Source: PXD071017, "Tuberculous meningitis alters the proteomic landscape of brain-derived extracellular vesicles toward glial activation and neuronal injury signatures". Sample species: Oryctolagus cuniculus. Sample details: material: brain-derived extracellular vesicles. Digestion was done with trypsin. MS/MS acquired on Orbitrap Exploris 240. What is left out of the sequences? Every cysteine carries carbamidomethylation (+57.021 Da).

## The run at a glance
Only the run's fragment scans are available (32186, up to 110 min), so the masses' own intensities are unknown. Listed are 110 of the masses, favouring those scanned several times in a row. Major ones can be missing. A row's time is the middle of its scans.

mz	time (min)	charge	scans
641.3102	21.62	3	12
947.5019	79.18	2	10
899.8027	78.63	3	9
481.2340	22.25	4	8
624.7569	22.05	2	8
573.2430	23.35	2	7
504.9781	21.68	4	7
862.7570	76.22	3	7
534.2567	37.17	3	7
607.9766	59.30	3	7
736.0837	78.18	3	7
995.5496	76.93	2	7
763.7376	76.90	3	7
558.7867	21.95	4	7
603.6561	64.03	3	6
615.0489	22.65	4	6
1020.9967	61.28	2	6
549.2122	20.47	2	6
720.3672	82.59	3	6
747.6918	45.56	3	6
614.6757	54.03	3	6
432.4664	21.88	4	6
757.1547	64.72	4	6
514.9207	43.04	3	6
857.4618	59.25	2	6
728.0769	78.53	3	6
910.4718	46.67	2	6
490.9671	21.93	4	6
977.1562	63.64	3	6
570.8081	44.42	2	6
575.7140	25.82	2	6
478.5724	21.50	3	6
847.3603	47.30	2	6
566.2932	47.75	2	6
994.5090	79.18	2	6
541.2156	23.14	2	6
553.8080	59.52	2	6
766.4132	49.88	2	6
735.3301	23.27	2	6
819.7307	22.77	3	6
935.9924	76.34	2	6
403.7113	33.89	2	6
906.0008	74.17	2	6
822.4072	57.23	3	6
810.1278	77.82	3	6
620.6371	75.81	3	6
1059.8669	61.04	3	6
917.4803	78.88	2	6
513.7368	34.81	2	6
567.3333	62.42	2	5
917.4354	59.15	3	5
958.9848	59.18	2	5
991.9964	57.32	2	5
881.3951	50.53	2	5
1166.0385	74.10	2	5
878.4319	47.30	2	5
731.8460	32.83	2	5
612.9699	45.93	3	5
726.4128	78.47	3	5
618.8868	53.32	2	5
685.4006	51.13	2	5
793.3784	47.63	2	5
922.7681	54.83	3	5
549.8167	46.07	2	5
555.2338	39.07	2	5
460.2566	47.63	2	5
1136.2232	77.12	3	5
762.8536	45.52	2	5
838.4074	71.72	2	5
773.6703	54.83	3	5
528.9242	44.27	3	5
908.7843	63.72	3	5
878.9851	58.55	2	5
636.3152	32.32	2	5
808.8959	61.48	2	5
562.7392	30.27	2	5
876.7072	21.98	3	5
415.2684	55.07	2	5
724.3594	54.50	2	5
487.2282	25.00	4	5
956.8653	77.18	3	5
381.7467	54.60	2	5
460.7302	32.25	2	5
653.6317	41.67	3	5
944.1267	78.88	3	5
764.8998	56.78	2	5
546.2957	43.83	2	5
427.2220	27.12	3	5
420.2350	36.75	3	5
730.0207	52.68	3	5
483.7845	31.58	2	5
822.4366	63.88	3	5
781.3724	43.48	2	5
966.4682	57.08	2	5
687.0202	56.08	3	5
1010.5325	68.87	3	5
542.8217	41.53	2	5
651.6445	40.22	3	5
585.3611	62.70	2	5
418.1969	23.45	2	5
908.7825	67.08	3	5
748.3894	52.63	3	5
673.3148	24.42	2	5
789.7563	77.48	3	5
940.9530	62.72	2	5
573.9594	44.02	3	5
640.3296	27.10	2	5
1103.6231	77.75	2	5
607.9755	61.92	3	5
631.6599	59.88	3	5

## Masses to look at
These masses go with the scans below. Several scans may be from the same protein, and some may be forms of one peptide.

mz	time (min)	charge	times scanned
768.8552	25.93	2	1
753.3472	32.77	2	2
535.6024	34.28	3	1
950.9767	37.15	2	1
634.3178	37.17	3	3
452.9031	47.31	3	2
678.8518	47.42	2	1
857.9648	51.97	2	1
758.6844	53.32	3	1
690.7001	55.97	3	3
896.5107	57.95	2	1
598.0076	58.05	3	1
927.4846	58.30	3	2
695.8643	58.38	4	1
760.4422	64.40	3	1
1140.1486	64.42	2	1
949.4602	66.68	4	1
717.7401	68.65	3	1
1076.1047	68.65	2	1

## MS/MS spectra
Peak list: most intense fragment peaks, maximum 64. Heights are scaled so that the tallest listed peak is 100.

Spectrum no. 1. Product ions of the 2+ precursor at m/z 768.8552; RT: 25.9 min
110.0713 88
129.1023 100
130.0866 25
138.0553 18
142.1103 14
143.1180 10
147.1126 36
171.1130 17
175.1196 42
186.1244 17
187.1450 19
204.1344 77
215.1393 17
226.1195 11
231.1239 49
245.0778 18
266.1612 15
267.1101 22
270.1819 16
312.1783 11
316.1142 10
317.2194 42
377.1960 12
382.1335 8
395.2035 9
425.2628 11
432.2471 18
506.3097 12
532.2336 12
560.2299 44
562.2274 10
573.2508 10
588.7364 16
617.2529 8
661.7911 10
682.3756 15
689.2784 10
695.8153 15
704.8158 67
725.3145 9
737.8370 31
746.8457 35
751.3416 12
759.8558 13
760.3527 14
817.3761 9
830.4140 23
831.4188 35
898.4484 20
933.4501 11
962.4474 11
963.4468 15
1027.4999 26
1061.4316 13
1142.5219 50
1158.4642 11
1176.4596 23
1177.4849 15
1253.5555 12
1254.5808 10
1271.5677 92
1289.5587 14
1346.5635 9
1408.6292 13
Peaks accounted for:
  1271.5677 y10
  110.0713 imm. H
  704.8158 y11 2+
  1142.5219 y9
  175.1196 y1
  1027.4999 y8
  898.4484 y7
  682.3756 y5
  695.8153 y11-H2O 2+
  266.1612 b2
  760.3527 p-NH3 2+
  1408.6292 y11
  759.8558 p-H2O 2+
  1253.5555 y10-H2O
  377.1960 b3-H2O
  312.1783 y2
  425.2628 y3
  395.2035 b3
  382.1335 int. HED
First choice: KHEDESEAWLHR
Chance of being right: 0.90
Protein: A-type potassium channel modulatory protein DPP6 (DPP6, A0A5F9CGD4)

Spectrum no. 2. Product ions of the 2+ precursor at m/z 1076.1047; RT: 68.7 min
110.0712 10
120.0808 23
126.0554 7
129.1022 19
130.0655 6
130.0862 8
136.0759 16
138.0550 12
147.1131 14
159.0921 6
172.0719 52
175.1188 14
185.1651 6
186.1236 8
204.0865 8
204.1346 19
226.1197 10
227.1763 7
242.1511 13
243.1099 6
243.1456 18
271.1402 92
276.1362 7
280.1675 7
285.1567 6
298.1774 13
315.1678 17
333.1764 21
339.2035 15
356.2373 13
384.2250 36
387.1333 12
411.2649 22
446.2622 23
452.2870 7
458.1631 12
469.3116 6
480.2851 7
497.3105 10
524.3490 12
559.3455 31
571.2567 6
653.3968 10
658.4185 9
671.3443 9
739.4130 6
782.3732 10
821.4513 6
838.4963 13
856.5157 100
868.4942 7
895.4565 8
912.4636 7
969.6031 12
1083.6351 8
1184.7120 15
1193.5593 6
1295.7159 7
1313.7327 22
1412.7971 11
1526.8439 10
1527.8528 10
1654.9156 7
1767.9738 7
Peaks accounted for:
  856.5157 y8
  271.1402 b3
  172.0719 b2
  384.2250 b4
  559.3455 y5
  446.2622 y4
  1313.7327 y12
  333.1764 y3
  204.1346 y2
  129.1022 y1-H2O
  243.1456 a3
  315.1678 y3-H2O
  147.1131 y1
  298.1774 int. PTV
  838.4963 y8-H2O
  242.1511 int. LQ
  969.6031 y9
  524.3490 int. PTVLI
  1412.7971 y13
  497.3105 b5
  1527.8528 y14 isotope
  1526.8439 y14
  658.4185 y6
  1083.6351 y10
  130.0862 y1-NH3
  186.1236 y2-H2O
  1295.7159 b12
  480.2851 b5-NH3
  227.1763 int. IL
  280.1675 int. PTV-H2O
  1767.9738 y16
  1654.9156 y15
  469.3116 a5
  739.4130 b7
  243.1099 int. QN
  821.4513 b8-NH3
First choice: GNVILQNVETNIPTVLIEGK
Chance of being right: 0.99
Protein: A-type potassium channel modulatory protein DPP6 (DPP6, A0A5F9CGD4)

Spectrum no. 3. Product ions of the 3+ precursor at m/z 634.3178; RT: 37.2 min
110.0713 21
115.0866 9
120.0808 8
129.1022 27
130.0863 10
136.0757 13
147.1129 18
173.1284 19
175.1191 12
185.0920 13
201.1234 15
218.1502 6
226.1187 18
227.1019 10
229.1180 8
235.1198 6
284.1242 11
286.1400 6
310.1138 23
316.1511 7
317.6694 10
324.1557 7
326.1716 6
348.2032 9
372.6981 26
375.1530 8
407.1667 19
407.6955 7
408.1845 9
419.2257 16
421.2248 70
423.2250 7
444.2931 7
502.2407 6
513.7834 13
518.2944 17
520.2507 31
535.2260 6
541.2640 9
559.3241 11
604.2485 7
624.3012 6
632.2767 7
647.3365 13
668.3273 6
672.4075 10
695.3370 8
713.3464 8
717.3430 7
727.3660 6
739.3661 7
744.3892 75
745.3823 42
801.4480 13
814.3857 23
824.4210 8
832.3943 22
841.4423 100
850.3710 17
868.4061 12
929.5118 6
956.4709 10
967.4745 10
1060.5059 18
Peaks accounted for:
  841.4423 y8
  744.3892 y7
  421.2248 y8 2+
  520.2507 b5
  129.1022 y1-H2O
  372.6981 y7 2+
  310.1138 int. HGD
  814.3857 b8-H2O
  832.3943 b8
  110.0713 imm. H
  407.1667 int. PHGD
  1060.5059 b10
  147.1129 y1
  226.1187 int. PQ
  518.2944 y5
  419.2257 y4
  201.1234 y2-NH3
  647.3365 y6
  956.4709 y9
  130.0863 y1-NH3
  227.1019 int. PE
  541.2640 int. PQSLD
  408.1845 b8-NH3 2+
  348.2032 b3
  824.4210 y8-NH3
  229.1180 int. LD
  407.6955 b8-H2O 2+
  316.1511 int. SLD
  423.2250 int. LDPP
  324.1557 int. PPE
  632.2767 int. PHGDPQ
  624.3012 int. PPEVSN
  502.2407 b5-H2O
  326.1716 int. LDP
  235.1198 int. PH
  218.1502 y2
First choice: LPHGDPQSLDPPEVSNAK
Chance of being right: 0.99
Protein: A-type potassium channel modulatory protein DPP6 (DPP6, A0A5F9CGD4)

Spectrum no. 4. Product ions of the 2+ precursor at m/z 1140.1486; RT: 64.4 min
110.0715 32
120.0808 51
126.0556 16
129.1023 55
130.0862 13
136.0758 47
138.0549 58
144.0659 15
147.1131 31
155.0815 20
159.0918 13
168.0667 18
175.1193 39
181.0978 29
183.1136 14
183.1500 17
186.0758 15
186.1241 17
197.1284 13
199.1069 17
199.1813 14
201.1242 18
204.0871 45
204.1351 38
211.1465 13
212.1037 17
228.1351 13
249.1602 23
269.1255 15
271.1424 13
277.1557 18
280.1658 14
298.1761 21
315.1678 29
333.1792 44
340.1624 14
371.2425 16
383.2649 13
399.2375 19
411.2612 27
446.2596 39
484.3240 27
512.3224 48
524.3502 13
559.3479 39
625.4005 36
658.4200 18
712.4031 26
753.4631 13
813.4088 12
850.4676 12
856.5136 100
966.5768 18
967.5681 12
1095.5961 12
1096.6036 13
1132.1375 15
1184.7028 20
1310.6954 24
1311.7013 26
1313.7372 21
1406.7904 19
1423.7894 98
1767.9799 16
Against scan 2, this peptide measures about 128.09 Da heavier. Recurring here: that scan's y2, y3, y4, y5, y6, y8, y12 and y16. Moved by the same mass: that scan's b3 to 399.2375 (b4 here), b4 to 512.3224 (b5 here), b5 to 625.4005 (b6 here), b12 to 1423.7894 (b13 here).
Peaks accounted for:
  856.5136 y8
  1423.7894 b13
  129.1023 y1-H2O
  512.3224 b5
  333.1792 y3
  446.2596 y4
  559.3479 y5
  204.1351 y2
  625.4005 b6
  147.1131 y1
  315.1678 y3-H2O
  181.0978 int. PT-H2O
  411.2612 int. IPTV
  484.3240 a5
  712.4031 b13 2+
  1311.7013 b12 isotope
  1310.6954 b12
  298.1761 int. PTV
  1313.7372 y12
  1184.7028 y11
  399.2375 b4
  1406.7904 b13-NH3
  658.4200 y6
  201.1242 int. TV
  966.5768 b9
  199.1069 int. PT
  183.1500 int. IP-CO
  186.1241 b2
  371.2425 a4
  1767.9799 y16
  280.1658 int. PTV-H2O
  183.1136 int. TV-H2O
  753.4631 b7
  130.0862 y1-NH3
  271.1424 int. GNV
  211.1465 int. IP
  1096.6036 b10 isotope
  228.1351 int. NI
  1095.5961 b10
  850.4676 b8-NH3
First choice: KGNVILQNVETNIPTVLIEGK
Chance of being right: 0.99
Protein: A-type potassium channel modulatory protein DPP6 (DPP6, A0A5F9CGD4)

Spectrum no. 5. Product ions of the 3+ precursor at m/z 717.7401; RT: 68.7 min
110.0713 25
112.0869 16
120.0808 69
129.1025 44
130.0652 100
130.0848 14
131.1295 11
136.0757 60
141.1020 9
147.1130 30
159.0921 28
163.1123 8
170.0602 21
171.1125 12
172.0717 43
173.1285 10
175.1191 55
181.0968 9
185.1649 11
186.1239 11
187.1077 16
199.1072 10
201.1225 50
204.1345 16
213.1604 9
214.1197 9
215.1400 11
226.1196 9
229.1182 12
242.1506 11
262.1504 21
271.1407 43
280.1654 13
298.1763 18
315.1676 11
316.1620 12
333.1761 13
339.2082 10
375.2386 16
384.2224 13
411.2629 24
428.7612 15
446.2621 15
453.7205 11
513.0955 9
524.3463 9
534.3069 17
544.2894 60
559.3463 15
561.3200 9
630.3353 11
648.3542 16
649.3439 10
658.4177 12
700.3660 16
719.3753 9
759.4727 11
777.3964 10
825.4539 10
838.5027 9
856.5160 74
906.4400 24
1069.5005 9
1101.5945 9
Same neutral mass as scan 2, in a different charge state and at about the same time. Recurring here: that scan's b4, y1, y2, y3, y4, y5, y6 and y8.
Peaks accounted for:
  856.5160 y8
  129.1025 y1-H2O
  172.0717 b2
  271.1407 b3
  147.1130 y1
  411.2629 int. IPTV
  298.1763 int. PTV
  187.1077 y2-NH3
  204.1345 y2
  559.3463 y5
  446.2621 y4
  428.7612 y8 2+
  130.0848 y1-NH3
  333.1761 y3
  384.2224 b4
  280.1654 int. PTV-H2O
  658.4177 y6
  186.1239 y2-H2O
  315.1676 y3-H2O
  838.5027 y8-H2O
  524.3463 int. PTVLI
First choice: GNVILQNVETNIPTVLIEGK
Chance of being right: 0.99
Protein: A-type potassium channel modulatory protein DPP6 (DPP6, A0A5F9CGD4)

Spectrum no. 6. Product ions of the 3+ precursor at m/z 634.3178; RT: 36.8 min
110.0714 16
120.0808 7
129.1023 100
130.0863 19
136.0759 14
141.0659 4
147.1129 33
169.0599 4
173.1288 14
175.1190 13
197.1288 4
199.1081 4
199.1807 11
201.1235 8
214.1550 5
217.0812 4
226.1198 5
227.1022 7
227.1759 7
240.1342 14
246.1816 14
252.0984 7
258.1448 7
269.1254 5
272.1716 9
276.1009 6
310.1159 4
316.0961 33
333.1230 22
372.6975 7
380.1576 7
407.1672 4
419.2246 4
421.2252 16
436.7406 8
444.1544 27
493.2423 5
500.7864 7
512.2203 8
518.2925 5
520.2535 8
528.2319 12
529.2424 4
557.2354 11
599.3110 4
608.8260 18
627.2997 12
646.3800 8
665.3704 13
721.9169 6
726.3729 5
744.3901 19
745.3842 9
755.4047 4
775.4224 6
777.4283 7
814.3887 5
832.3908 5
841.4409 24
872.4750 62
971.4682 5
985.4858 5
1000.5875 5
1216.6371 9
Same precursor as scan 3 and at about the same time. Shared peaks include that scan's b8, y1, y4, y5, y7, y7 2+, y8 and y8 2+.
Peaks accounted for:
  129.1023 y1-H2O
  147.1129 y1
  841.4409 y8
  130.0863 y1-NH3
  744.3901 y7
  110.0714 imm. H
  421.2252 y8 2+
  201.1235 y2-NH3
  520.2535 b5
  372.6975 y7 2+
  518.2925 y5
  726.3729 y7-H2O
  832.3908 b8
  814.3887 b8-H2O
  407.1672 int. PHGD
  419.2246 y4
  310.1159 int. HGD
First choice: LPHGDPQSLDPPEVSNAK
Chance of being right: 0.90
Protein: A-type potassium channel modulatory protein DPP6 (DPP6, A0A5F9CGD4)

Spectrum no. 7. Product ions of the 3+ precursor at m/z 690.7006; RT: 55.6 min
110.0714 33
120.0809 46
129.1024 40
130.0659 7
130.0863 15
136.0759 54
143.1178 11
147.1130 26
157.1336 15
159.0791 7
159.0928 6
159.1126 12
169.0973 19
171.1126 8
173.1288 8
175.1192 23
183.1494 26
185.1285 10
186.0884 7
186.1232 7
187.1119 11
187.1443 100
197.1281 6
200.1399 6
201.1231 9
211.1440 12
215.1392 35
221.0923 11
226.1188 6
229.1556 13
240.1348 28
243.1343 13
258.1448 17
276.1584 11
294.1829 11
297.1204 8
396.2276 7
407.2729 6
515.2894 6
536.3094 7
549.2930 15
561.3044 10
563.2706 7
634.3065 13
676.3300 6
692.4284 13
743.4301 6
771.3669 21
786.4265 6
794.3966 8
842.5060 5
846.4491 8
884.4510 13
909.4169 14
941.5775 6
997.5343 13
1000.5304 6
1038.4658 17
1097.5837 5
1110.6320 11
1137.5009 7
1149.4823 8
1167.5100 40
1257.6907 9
Peaks accounted for:
  120.0809 imm. F
  129.1024 y1-H2O
  110.0714 imm. H
  240.1348 b3-H2O
  147.1130 y1
  771.3669 y7
  169.0973 b2-H2O
  258.1448 b3
  130.0863 y1-NH3
  884.4510 y8
  997.5343 y9
  634.3065 y6
  159.1126 a2
  276.1584 y2
  1110.6320 y10
  1257.6907 y11
  563.2706 y5
First choice: VSALEGQQFLLIHATADEK
Chance of being right: 0.99
Protein: A-type potassium channel modulatory protein DPP6 (DPP6, A0A5F9CGD4)
Likely interfering peptide: TLEEDEEELFK [z=2] - b2 215.1392, y2 294.1829, y4 536.3094, y6 794.3966, y8 1038.4658, y9 1167.5100

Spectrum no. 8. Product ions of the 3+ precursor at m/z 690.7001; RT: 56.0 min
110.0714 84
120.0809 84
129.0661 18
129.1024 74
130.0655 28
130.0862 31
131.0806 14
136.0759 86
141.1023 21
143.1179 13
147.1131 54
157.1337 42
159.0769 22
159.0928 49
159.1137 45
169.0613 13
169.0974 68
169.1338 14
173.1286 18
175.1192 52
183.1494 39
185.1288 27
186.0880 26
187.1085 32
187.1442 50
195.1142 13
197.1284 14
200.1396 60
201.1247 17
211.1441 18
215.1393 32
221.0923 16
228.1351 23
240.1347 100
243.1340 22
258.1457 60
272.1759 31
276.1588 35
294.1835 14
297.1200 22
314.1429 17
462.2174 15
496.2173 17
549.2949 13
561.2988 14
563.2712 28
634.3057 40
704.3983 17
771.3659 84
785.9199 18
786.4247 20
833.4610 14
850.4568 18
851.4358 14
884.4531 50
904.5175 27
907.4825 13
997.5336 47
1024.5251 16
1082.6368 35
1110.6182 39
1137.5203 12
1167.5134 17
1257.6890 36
Same precursor as scan 7 and at about the same time. The peaks in common include that scan's y2, y5, y6, y7, y8, y9, y10 and y11.
Peaks accounted for:
  240.1347 b3-H2O
  771.3659 y7
  120.0809 imm. F
  110.0714 imm. H
  129.1024 y1-H2O
  169.0974 b2-H2O
  258.1457 b3
  147.1131 y1
  884.4531 y8
  997.5336 y9
  159.1137 a2
  157.1337 int. AL-CO
  634.3057 y6
  1110.6182 y10
  1257.6890 y11
  276.1588 y2
  187.1085 b2
  215.1393 int. LE-CO
  130.0862 y1-NH3
  563.2712 y5
  185.1288 int. AL
  186.0880 int. GQ
  243.1340 int. LE
  159.0769 int. SA
  786.4247 y14 2+ isotope
  785.9199 y14 2+
  462.2174 y4
  131.0806 int. SA-CO
First choice: VSALEGQQFLLIHATADEK
Chance of being right: 0.99
Protein: A-type potassium channel modulatory protein DPP6 (DPP6, A0A5F9CGD4)

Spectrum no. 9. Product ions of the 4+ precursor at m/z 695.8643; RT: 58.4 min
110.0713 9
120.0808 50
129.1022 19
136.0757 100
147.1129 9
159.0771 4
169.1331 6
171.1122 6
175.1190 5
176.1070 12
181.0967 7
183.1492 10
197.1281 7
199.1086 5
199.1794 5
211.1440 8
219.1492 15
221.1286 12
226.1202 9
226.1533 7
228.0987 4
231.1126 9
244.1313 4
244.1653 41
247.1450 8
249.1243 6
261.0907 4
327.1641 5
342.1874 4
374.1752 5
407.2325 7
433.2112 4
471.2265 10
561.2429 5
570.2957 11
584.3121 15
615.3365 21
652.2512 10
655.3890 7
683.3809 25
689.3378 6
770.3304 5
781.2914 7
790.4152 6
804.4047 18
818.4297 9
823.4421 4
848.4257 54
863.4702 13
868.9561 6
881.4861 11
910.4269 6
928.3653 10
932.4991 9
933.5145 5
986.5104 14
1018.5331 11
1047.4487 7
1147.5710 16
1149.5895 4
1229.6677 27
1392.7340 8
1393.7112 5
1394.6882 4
Peaks accounted for:
  136.0757 imm. Y
  244.1653 y2
  1229.6677 y10
  683.3809 b6
  615.3365 y10 2+
  129.1022 y1-H2O
  804.4047 y6
  584.3121 int. PLMEL
  863.4702 b8-H2O
  881.4861 b8
  570.2957 b5
  471.2265 int. PLME
  183.1492 int. PL-CO
  110.0713 imm. H
  147.1129 y1
  226.1202 int. GSV-H2O
  818.4297 y14 2+
  932.4991 y7
  211.1440 int. PL
  1392.7340 y11
  197.1281 b2
  226.1533 y2-H2O
  407.2325 y3
  181.0967 int. PT-H2O
  655.3890 a6
  169.1331 a2
  171.1122 int. PT-CO
  868.9561 y15 2+
  561.2429 int. PYHY
  374.1752 int. LME
  199.1086 int. PT
  342.1874 int. PLM
  261.0907 int. ME
  159.0771 int. TG
  244.1313 int. GSV
First choice: VPLMELPTYTGSVYPTVKPYHYPK
Chance of being right: 0.99
Protein: A-type potassium channel modulatory protein DPP6 (DPP6, A0A5F9CGD4)

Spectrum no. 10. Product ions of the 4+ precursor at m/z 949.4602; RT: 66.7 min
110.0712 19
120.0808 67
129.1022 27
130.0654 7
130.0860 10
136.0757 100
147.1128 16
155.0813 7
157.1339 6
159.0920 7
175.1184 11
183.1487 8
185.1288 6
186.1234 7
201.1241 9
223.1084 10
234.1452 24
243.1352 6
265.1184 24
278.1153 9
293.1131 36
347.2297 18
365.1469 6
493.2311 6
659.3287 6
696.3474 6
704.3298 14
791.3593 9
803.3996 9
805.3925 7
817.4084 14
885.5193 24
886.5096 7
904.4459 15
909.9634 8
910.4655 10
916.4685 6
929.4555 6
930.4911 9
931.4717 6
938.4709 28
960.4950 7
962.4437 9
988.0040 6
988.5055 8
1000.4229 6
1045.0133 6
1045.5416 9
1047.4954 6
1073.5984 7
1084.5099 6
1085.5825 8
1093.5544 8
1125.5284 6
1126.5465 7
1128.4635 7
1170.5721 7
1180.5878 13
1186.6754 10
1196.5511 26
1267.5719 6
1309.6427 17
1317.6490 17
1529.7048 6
Peaks accounted for:
  136.0757 imm. Y
  120.0808 imm. F
  293.1131 b2
  938.4709 y16 2+
  129.1022 y1-H2O
  1196.5511 b10
  265.1184 a2
  234.1452 y2
  110.0712 imm. H
  347.2297 y3
  1309.6427 b11
  1317.6490 y11
  147.1128 y1
  704.3298 int. PDKEYA
  1180.5878 y10
  910.4655 y15 2+ isotope
  130.0860 y1-NH3
  930.4911 y8
  962.4437 b8
  278.1153 int. YN
  201.1241 int. IS
  1093.5544 y9
  988.5055 y17 2+ isotope
  909.9634 y15 2+
  155.0813 int. GP
  1126.5465 y19 2+
  659.3287 y11 2+
  1045.0133 y18 2+
  243.1352 int. EI
  157.1339 int. AL-CO
  929.4555 y16-H2O 2+
  185.1288 int. AL
  365.1469 int. SYN
  988.0040 y17 2+
  493.2311 b4
First choice: YEISPDKEYALFSYNVGPIYQHSYTGYYVLSK
Chance of being right: 0.99
Protein: A-type potassium channel modulatory protein DPP6 (DPP6, A0A5F9CGD4)

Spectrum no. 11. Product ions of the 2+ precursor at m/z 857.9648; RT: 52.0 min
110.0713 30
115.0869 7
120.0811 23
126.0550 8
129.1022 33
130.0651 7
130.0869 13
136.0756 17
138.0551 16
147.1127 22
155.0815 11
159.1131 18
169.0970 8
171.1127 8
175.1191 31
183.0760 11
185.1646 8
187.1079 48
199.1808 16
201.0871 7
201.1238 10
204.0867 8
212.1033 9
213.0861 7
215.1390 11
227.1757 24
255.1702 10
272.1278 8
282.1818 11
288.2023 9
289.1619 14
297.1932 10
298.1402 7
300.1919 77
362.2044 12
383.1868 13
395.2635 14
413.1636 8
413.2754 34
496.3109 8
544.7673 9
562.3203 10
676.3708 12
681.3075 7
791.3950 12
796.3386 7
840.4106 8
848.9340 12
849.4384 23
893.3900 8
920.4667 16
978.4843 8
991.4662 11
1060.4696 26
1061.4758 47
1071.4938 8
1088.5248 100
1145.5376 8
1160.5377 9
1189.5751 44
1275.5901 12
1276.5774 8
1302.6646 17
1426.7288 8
Peaks accounted for:
  1088.5248 y10
  300.1919 b3
  187.1079 b2
  1189.5751 y11
  413.2754 b4
  129.1022 y1-H2O
  227.1757 int. IL
  147.1127 y1
  159.1131 a2
  1302.6646 y12
  199.1808 int. IL-CO
  395.2635 b4-H2O
  130.0869 y1-NH3
  676.3708 y6
  791.3950 y7
  362.2044 y3
  215.1390 int. LT
  183.0760 int. AE-H2O
  991.4662 y9
  282.1818 b3-H2O
  562.3203 y5
  201.1238 int. SL
  544.7673 y10 2+
  1071.4938 y10-NH3
  169.0970 b2-H2O
  298.1402 int. PAE
  201.0871 int. AE
First choice: SVILLTPAEDNSLSQK
Chance of being right: 0.99
Protein: A-type potassium channel modulatory protein DPP6 (DPP6, A0A5F9CGD4)

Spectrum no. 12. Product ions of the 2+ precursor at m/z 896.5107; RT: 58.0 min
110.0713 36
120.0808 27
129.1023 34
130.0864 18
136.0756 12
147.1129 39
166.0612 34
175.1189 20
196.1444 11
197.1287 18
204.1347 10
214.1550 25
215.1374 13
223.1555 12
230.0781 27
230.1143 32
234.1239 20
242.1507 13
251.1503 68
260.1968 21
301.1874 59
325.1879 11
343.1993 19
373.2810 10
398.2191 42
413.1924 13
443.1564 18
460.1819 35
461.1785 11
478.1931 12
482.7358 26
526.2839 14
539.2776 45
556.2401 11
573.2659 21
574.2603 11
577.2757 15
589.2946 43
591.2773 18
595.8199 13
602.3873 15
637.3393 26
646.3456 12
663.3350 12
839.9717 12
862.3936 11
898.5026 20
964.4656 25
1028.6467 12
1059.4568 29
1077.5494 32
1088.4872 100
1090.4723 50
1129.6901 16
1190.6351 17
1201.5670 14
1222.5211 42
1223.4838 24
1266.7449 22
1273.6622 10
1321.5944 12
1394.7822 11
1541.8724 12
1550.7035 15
Peaks accounted for:
  251.1503 b2
  539.2776 b9 2+
  398.2191 b3
  147.1129 y1
  110.0713 imm. H
  129.1023 y1-H2O
  1077.5494 b9
  230.1143 int. TQ
  120.0808 imm. F
  482.7358 b8 2+
  637.3393 b11-H2O 2+
  964.4656 b8
  1266.7449 y11
  260.1968 y2
  197.1287 int. IT-H2O
  130.0864 y1-NH3
  1190.6351 b10
  1129.6901 y10
  602.3873 y5
  413.1924 int. HFQ
  595.8199 b10 2+
  215.1374 int. IT
  646.3456 b11 2+
  839.9717 y14 2+
  223.1555 a2
  1541.8724 y13
  663.3350 b5
  1273.6622 b11-H2O
  373.2810 y3
First choice: IHFQHTAELITQLIK
Chance of being right: 0.99
Protein: A-type potassium channel modulatory protein DPP6 (DPP6, A0A5F9CGD4)
Likely interfering peptide: QITQVYGFYDECLR [z=2] - y1 175.1189, b2 242.1507, b3 343.1993, y4 577.2757, y8 1059.4568, y9 1222.5211, y10 1321.5944, y12 1550.7035

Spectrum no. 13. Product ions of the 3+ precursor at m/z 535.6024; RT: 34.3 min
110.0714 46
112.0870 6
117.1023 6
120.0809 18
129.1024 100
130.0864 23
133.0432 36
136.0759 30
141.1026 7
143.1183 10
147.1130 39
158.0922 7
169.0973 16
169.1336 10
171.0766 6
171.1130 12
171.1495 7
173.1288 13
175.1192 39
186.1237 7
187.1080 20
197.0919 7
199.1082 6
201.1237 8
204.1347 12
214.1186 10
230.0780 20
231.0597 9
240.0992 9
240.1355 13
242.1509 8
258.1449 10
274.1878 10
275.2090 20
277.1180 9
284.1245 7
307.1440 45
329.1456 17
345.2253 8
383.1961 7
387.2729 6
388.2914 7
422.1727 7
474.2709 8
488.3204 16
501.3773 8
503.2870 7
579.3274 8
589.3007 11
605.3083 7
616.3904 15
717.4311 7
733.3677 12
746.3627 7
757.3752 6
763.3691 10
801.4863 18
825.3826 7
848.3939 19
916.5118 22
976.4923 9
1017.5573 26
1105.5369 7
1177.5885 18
Peaks accounted for:
  175.1192 y1
  848.3939 y7
  240.1355 b3-H2O
  733.3677 y6
  171.1130 b2
  143.1183 a2
  258.1449 b3
  274.1878 y2
  976.4923 y8
  345.2253 y3
  474.2709 y4
  746.3627 y13 2+
  605.3083 y5
  158.0922 y1-NH3
  1105.5369 y9
  112.0870 imm. R-NH3
First choice: LGSLEEKDQMEAVR
Chance of being right: 0.99
Protein: A-type potassium channel modulatory protein DPP6 (DPP6, A0A5F9CGD4)
Likely interfering peptide: KLDPSSEETQTLVR [z=3] - y3 387.2729, y4 488.3204, y6 717.4311, b7 757.3752

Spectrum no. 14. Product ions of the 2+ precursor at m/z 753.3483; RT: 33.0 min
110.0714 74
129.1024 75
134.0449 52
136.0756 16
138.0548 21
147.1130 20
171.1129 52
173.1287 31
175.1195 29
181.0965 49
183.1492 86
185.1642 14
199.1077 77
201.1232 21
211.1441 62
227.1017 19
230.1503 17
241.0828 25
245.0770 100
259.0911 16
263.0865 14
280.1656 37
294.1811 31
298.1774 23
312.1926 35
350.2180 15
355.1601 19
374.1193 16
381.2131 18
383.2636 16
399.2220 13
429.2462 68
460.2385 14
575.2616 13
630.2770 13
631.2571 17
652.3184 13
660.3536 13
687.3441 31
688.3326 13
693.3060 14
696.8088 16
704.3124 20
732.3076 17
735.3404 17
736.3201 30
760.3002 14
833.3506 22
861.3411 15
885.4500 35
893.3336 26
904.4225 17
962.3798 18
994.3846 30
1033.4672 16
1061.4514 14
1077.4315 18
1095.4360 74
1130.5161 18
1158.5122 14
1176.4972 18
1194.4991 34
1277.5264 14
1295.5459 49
Peaks accounted for:
  245.0770 y2-H2O
  183.1492 a2
  1095.4360 y9
  211.1441 b2
  134.0449 y1
  1295.5459 y11
  280.1656 int. PTV-H2O
  312.1926 b3
  1194.4991 y10
  294.1811 b3-H2O
  994.3846 y8
  893.3336 y7
  298.1774 int. PTV
  1077.4315 y9-H2O
  1176.4972 y10-H2O
  696.8088 y12 2+
  374.1193 y3-H2O
  1277.5264 y11-H2O
  263.0865 y2
  460.2385 int. TTKE
  399.2220 int. PTVT
First choice: LPTVTTKEDEEED
Chance of being right: 0.99
Protein: A-type potassium channel modulatory protein DPP6 (DPP6, A0A5F9CGD4)

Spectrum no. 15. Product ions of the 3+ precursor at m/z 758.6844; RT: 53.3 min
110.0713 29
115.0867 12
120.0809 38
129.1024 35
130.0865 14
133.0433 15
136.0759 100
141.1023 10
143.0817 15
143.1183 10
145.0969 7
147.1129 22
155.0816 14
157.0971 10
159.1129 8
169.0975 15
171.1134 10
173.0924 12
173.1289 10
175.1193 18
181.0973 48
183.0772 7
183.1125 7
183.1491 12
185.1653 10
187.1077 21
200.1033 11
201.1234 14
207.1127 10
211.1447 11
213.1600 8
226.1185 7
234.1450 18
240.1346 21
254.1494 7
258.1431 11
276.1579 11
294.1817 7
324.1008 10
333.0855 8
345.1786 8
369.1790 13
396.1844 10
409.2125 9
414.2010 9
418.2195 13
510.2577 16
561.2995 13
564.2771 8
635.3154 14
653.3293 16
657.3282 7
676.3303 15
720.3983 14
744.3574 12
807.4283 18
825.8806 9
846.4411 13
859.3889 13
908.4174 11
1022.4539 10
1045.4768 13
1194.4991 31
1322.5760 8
Peaks accounted for:
  120.0809 imm. F
  129.1024 y1-H2O
  147.1129 y1
  807.4283 y7
  510.2577 y4
  133.0433 imm. C(cam)
  720.3983 y6
  130.0865 y1-NH3
  561.2995 y11 2+
  409.2125 y3
  294.1817 y2
First choice: SENQGQTFTCGSAVSPITDFK
Chance of being right: 0.90
Protein: A-type potassium channel modulatory protein DPP6 (DPP6, A0A5F9CGD4)
Likely interfering peptide: YCGDYDSFFESK [z=2] - y2 234.1450, b2 324.1008, y5 657.3282, y6 744.3574, y7 859.3889, y8 1022.4539, y10 1194.4991

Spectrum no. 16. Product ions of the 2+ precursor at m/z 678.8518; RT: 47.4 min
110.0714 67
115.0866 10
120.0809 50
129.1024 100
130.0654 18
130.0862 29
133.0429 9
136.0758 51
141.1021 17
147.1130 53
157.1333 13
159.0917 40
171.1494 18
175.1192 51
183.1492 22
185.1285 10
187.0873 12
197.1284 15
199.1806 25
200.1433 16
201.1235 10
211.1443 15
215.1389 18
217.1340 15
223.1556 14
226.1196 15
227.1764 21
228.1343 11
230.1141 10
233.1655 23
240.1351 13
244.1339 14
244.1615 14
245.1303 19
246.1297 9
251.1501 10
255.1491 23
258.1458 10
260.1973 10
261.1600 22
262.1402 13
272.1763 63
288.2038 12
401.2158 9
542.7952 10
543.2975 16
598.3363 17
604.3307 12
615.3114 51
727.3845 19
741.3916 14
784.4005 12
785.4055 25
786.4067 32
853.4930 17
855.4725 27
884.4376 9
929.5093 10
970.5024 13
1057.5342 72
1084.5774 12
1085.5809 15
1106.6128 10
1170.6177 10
Peaks accounted for:
  1057.5342 y8
  272.1763 a2
  136.0758 imm. Y
  175.1192 y1
  120.0809 imm. F
  159.0917 imm. W
  855.4725 y6
  727.3845 y5
  598.3363 y4
  970.5024 y7
  1170.6177 y9
First choice: WISDKEFIYR
Chance of being right: 0.99
Protein: A-type potassium channel modulatory protein DPP6 (DPP6, A0A5F9CGD4)

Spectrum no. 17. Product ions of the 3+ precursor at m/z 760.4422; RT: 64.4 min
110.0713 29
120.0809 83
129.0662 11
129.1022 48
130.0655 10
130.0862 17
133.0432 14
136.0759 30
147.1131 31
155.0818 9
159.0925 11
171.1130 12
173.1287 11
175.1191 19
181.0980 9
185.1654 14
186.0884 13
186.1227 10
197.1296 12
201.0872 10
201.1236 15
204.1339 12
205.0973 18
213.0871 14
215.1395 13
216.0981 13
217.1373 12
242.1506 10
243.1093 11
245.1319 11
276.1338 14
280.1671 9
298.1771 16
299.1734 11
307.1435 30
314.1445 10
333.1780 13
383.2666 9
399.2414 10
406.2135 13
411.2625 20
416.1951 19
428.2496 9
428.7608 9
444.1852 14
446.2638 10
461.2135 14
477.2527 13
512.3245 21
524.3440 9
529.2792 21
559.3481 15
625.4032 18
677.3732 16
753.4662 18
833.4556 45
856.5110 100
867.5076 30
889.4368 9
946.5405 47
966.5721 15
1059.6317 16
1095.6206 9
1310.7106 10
The same neutral mass as scan 4, in a different charge state and at about the same time. The peaks in common include that scan's b10, b12, y1, y2, y3, y4, y5 and y8.
Peaks accounted for:
  856.5110 y8
  129.1022 y1-H2O
  147.1131 y1
  867.5076 b8
  512.3245 b5
  411.2625 int. IPTV
  753.4662 b7
  625.4032 b6
  130.0862 y1-NH3
  298.1771 int. PTV
  966.5721 b9
  559.3481 y5
  333.1780 y3
  204.1339 y2
  446.2638 y4
  1310.7106 b12
  399.2414 b4
  186.1227 b2
  428.2496 y4-H2O
  280.1671 int. PTV-H2O
  428.7608 y8 2+
  524.3440 int. PTVLI
  1095.6206 b10
First choice: KGNVILQNVETNIPTVLIEGK
Chance of being right: 0.90
Protein: A-type potassium channel modulatory protein DPP6 (DPP6, A0A5F9CGD4)
Likely interfering peptide: FGANAILGVSLAVCK [z=2] - b2 205.0973, b3 276.1338, y2 307.1435, y3 406.2135, b5 461.2135, y4 477.2527, y8 833.4556, y9 946.5405, y10 1059.6317

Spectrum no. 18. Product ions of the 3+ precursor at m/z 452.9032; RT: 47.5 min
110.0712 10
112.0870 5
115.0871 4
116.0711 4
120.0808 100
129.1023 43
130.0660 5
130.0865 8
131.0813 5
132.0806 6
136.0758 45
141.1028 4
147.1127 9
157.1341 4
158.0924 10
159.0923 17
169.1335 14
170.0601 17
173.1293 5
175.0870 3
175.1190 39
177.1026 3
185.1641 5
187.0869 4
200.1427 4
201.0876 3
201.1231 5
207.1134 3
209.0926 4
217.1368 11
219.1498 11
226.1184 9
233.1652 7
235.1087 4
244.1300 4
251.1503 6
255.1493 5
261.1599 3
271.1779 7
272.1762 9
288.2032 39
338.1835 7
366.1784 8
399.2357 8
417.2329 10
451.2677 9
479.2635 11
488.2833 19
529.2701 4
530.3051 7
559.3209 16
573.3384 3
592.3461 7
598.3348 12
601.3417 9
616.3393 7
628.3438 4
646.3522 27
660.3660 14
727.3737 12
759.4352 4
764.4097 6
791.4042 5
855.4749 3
The same neutral mass as scan 16, in a different charge state and at about the same time. The peaks in common include scan 16's y1, y4, y5 and y6.
Peaks accounted for:
  120.0808 imm. F
  136.0758 imm. Y
  175.1190 y1
  159.0923 imm. W
  727.3737 y5
  598.3348 y4
  158.0924 y1-NH3
  451.2677 y3
  272.1762 a2
  338.1835 y2
  112.0870 imm. R-NH3
  529.2701 y8 2+
  855.4749 y6
First choice: WISDKEFIYR
Chance of being right: 0.99
Protein: A-type potassium channel modulatory protein DPP6 (DPP6, A0A5F9CGD4)
Likely interfering peptide: HLDIIYAINQR [z=3] - b2 251.1503, b3 366.1784, b4 479.2635, y4 530.3051, b5 592.3461, y5 601.3417, y6 764.4097

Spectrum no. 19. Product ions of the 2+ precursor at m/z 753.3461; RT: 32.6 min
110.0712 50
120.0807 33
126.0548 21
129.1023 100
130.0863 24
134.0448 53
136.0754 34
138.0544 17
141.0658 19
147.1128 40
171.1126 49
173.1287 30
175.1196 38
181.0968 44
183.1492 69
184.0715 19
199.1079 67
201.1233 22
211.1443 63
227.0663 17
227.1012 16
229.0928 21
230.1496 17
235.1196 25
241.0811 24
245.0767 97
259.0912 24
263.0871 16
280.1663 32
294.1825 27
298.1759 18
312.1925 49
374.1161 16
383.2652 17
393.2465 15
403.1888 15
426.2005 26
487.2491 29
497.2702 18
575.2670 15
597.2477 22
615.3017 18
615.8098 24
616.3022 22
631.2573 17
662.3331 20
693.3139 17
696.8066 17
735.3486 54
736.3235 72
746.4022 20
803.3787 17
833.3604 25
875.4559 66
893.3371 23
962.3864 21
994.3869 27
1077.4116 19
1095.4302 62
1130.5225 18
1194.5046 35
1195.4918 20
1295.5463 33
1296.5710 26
The same precursor as scan 14 and at about the same time. The peaks in common include scan 14's y1, y2, y7, y8, y9, y10, y11 and y12 2+.
Peaks accounted for:
  245.0767 y2-H2O
  183.1492 a2
  211.1443 b2
  1095.4302 y9
  134.0448 y1
  312.1925 b3
  1194.5046 y10
  1295.5463 y11
  280.1663 int. PTV-H2O
  294.1825 b3-H2O
  994.3869 y8
  893.3371 y7
  1077.4116 y9-H2O
  298.1759 int. PTV
  696.8066 y12 2+
  374.1161 y3-H2O
  263.0871 y2
  393.2465 b4-H2O
First choice: LPTVTTKEDEEED
Chance of being right: 0.99
Protein: A-type potassium channel modulatory protein DPP6 (DPP6, A0A5F9CGD4)

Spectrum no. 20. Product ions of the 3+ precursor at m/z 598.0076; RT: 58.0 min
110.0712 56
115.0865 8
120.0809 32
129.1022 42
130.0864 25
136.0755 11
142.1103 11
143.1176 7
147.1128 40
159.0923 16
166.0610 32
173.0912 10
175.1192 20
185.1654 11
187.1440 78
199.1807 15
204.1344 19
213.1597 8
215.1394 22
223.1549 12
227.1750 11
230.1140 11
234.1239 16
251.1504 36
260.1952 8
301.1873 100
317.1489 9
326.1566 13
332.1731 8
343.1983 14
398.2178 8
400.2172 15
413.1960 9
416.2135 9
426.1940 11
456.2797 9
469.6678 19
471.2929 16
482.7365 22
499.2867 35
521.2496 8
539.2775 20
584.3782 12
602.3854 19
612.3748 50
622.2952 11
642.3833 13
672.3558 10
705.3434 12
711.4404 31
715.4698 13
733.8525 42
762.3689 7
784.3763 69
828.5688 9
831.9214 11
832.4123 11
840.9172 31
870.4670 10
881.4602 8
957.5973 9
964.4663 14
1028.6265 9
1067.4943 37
The same neutral mass as scan 12, in a different charge state and at about the same time. Recurring here: scan 12's b2, b3, b8, b8 2+, b9 2+, y1, y2 and y5.
Peaks accounted for:
  187.1440 y3 2+
  110.0712 imm. H
  129.1022 y1-H2O
  147.1128 y1
  251.1504 b2
  120.0809 imm. F
  130.0864 y1-NH3
  482.7365 b8 2+
  539.2775 b9 2+
  602.3854 y5
  964.4663 b8
  343.1983 int. ITQ
  715.4698 y6
  584.3782 y5-H2O
  223.1549 a2
  1028.6265 y9
  957.5973 y8
  456.2797 int. LITQ
  413.1960 int. HFQ
  260.1952 y2
  332.1731 b5 2+
  398.2178 b3
First choice: IHFQHTAELITQLIK
Chance of being right: 0.99
Protein: A-type potassium channel modulatory protein DPP6 (DPP6, A0A5F9CGD4)
Likely interfering peptide: KGDVVIVLTGWRPGSGFTNTMR [z=4] - y1 175.1192, b4 400.2172, b5 499.2867, y4 521.2496, b6 612.3748, y5 622.2952, b7 711.4404, y10 1067.4943

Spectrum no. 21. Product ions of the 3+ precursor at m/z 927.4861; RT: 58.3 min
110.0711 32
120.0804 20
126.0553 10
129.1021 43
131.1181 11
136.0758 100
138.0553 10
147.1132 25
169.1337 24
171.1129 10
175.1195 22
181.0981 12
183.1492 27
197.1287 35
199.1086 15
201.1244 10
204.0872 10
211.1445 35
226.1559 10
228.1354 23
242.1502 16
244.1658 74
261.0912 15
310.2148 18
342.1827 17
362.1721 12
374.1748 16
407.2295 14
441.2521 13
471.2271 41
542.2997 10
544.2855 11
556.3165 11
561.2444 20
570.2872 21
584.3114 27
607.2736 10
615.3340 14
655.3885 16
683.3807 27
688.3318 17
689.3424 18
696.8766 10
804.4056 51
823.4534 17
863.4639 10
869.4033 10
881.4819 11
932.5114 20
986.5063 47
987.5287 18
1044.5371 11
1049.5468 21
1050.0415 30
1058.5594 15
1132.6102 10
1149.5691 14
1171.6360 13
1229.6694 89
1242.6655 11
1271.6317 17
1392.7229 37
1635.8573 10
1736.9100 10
Same neutral mass as scan 9, in a different charge state and at about the same time. Shared peaks include that scan's y1, y2, y3, y6, y7, y10, y10 2+ and y11.
Peaks accounted for:
  136.0758 imm. Y
  1229.6694 y10
  244.1658 y2
  804.4056 y6
  129.1021 y1-H2O
  471.2271 int. PLME
  1392.7229 y11
  197.1287 b2
  211.1445 int. PL
  110.0711 imm. H
  1050.0415 y18 2+ isotope
  584.3114 int. PLMEL
  183.1492 int. PL-CO
  683.3807 b6
  147.1132 y1
  169.1337 a2
  570.2872 b5
  1049.5468 y18 2+
  561.2444 int. PYHY
  932.5114 y7
  310.2148 b3
  1271.6317 b12-H2O
  342.1827 int. PLM
  655.3885 a6
  374.1748 int. LME
  199.1086 int. PT
  261.0912 int. ME
  407.2295 y3
  615.3340 y10 2+
  441.2521 b4
  362.1721 int. PTY
  181.0981 int. PT-H2O
  544.2855 y4
  881.4819 b8
  1044.5371 b9
  542.2997 a5
  171.1129 int. PT-CO
  226.1559 y2-H2O
  1132.6102 y9
  201.1244 int. TV
  863.4639 b8-H2O
  607.2736 int. PTYTGS
  696.8766 y11 2+
  1635.8573 y14
  1736.9100 y15
First choice: VPLMELPTYTGSVYPTVKPYHYPK
Chance of being right: 0.99
Protein: A-type potassium channel modulatory protein DPP6 (DPP6, A0A5F9CGD4)

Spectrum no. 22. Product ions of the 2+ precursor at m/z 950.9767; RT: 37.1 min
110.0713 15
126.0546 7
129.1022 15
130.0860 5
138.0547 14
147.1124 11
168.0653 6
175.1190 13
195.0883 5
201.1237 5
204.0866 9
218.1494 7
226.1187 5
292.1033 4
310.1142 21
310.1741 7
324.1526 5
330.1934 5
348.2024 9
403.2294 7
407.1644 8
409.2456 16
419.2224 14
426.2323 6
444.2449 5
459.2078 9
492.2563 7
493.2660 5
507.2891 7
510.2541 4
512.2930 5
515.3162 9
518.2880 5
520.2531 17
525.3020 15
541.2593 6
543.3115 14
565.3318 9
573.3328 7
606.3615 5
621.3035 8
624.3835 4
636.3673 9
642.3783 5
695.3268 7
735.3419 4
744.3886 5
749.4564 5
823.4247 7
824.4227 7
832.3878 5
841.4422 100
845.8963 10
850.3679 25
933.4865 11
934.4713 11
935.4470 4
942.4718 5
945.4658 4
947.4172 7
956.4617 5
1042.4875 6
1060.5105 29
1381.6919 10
Same neutral mass as scan 3, at another charge and at about the same time. Shared peaks include that scan's b10, y1, y2, y4, y5, y7, y8 and y9.
Peaks accounted for:
  841.4422 y8
  1060.5105 b10
  310.1142 int. HGD
  520.2531 b5
  129.1022 y1-H2O
  110.0713 imm. H
  419.2224 y4
  147.1124 y1
  845.8963 y16 2+
  1381.6919 y13
  348.2024 b3
  407.1644 int. PHGD
  824.4227 y8-NH3
  218.1494 y2
  823.4247 y8-H2O
  492.2563 a5
  541.2593 int. PQSLD
  426.2323 int. PQSL
  1042.4875 b10-H2O
  744.3886 y7
  956.4617 y9
  518.2880 y5
  226.1187 int. PQ
  201.1237 y2-NH3
  832.3878 b8
  130.0860 y1-NH3
  330.1934 b3-H2O
  195.0883 int. HG
  324.1526 int. PPE
  942.4718 p-NH3 2+
  945.4658 b9
  510.2541 int. PPEVS
First choice: LPHGDPQSLDPPEVSNAK
Chance of being right: 0.99
Protein: A-type potassium channel modulatory protein DPP6 (DPP6, A0A5F9CGD4)

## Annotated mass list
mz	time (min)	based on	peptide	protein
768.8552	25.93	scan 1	KHEDESEAWLHR	DPP6
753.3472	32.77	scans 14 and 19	LPTVTTKEDEEED	DPP6
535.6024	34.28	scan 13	LGSLEEKDQMEAVR	DPP6
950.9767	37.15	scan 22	LPHGDPQSLDPPEVSNAK	DPP6
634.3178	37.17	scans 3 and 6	LPHGDPQSLDPPEVSNAK	DPP6
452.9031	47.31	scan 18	WISDKEFIYR	DPP6
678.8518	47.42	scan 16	WISDKEFIYR	DPP6
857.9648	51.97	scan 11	SVILLTPAEDNSLSQK	DPP6
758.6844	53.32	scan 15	SENQGQTFTCGSAVSPITDFK	DPP6
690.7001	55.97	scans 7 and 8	VSALEGQQFLLIHATADEK	DPP6
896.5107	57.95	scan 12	IHFQHTAELITQLIK	DPP6
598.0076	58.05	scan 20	IHFQHTAELITQLIK	DPP6
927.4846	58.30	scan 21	VPLMELPTYTGSVYPTVKPYHYPK	DPP6
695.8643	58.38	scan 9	VPLMELPTYTGSVYPTVKPYHYPK	DPP6
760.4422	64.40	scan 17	KGNVILQNVETNIPTVLIEGK	DPP6
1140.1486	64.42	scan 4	KGNVILQNVETNIPTVLIEGK	DPP6
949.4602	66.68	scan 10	YEISPDKEYALFSYNVGPIYQHSYTGYYVLSK	DPP6
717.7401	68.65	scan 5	GNVILQNVETNIPTVLIEGK	DPP6
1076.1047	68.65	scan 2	GNVILQNVETNIPTVLIEGK	DPP6

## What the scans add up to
- Scans 1, 2, 3, 4, 5, 6, 7, 8, 9, 10, 11, 12, 13, 14, 15, 16, 17, 18, 19, 20, 21 and 22: 13 peptides of A-type potassium channel modulatory protein DPP6 (DPP6, A0A5F9CGD4). These scans cover residues 51-66, 88-97, 100-120, 130-179, 261-284, 359-370, 602-615, 648-668, 698-731 and 775-787 of its 787 residues.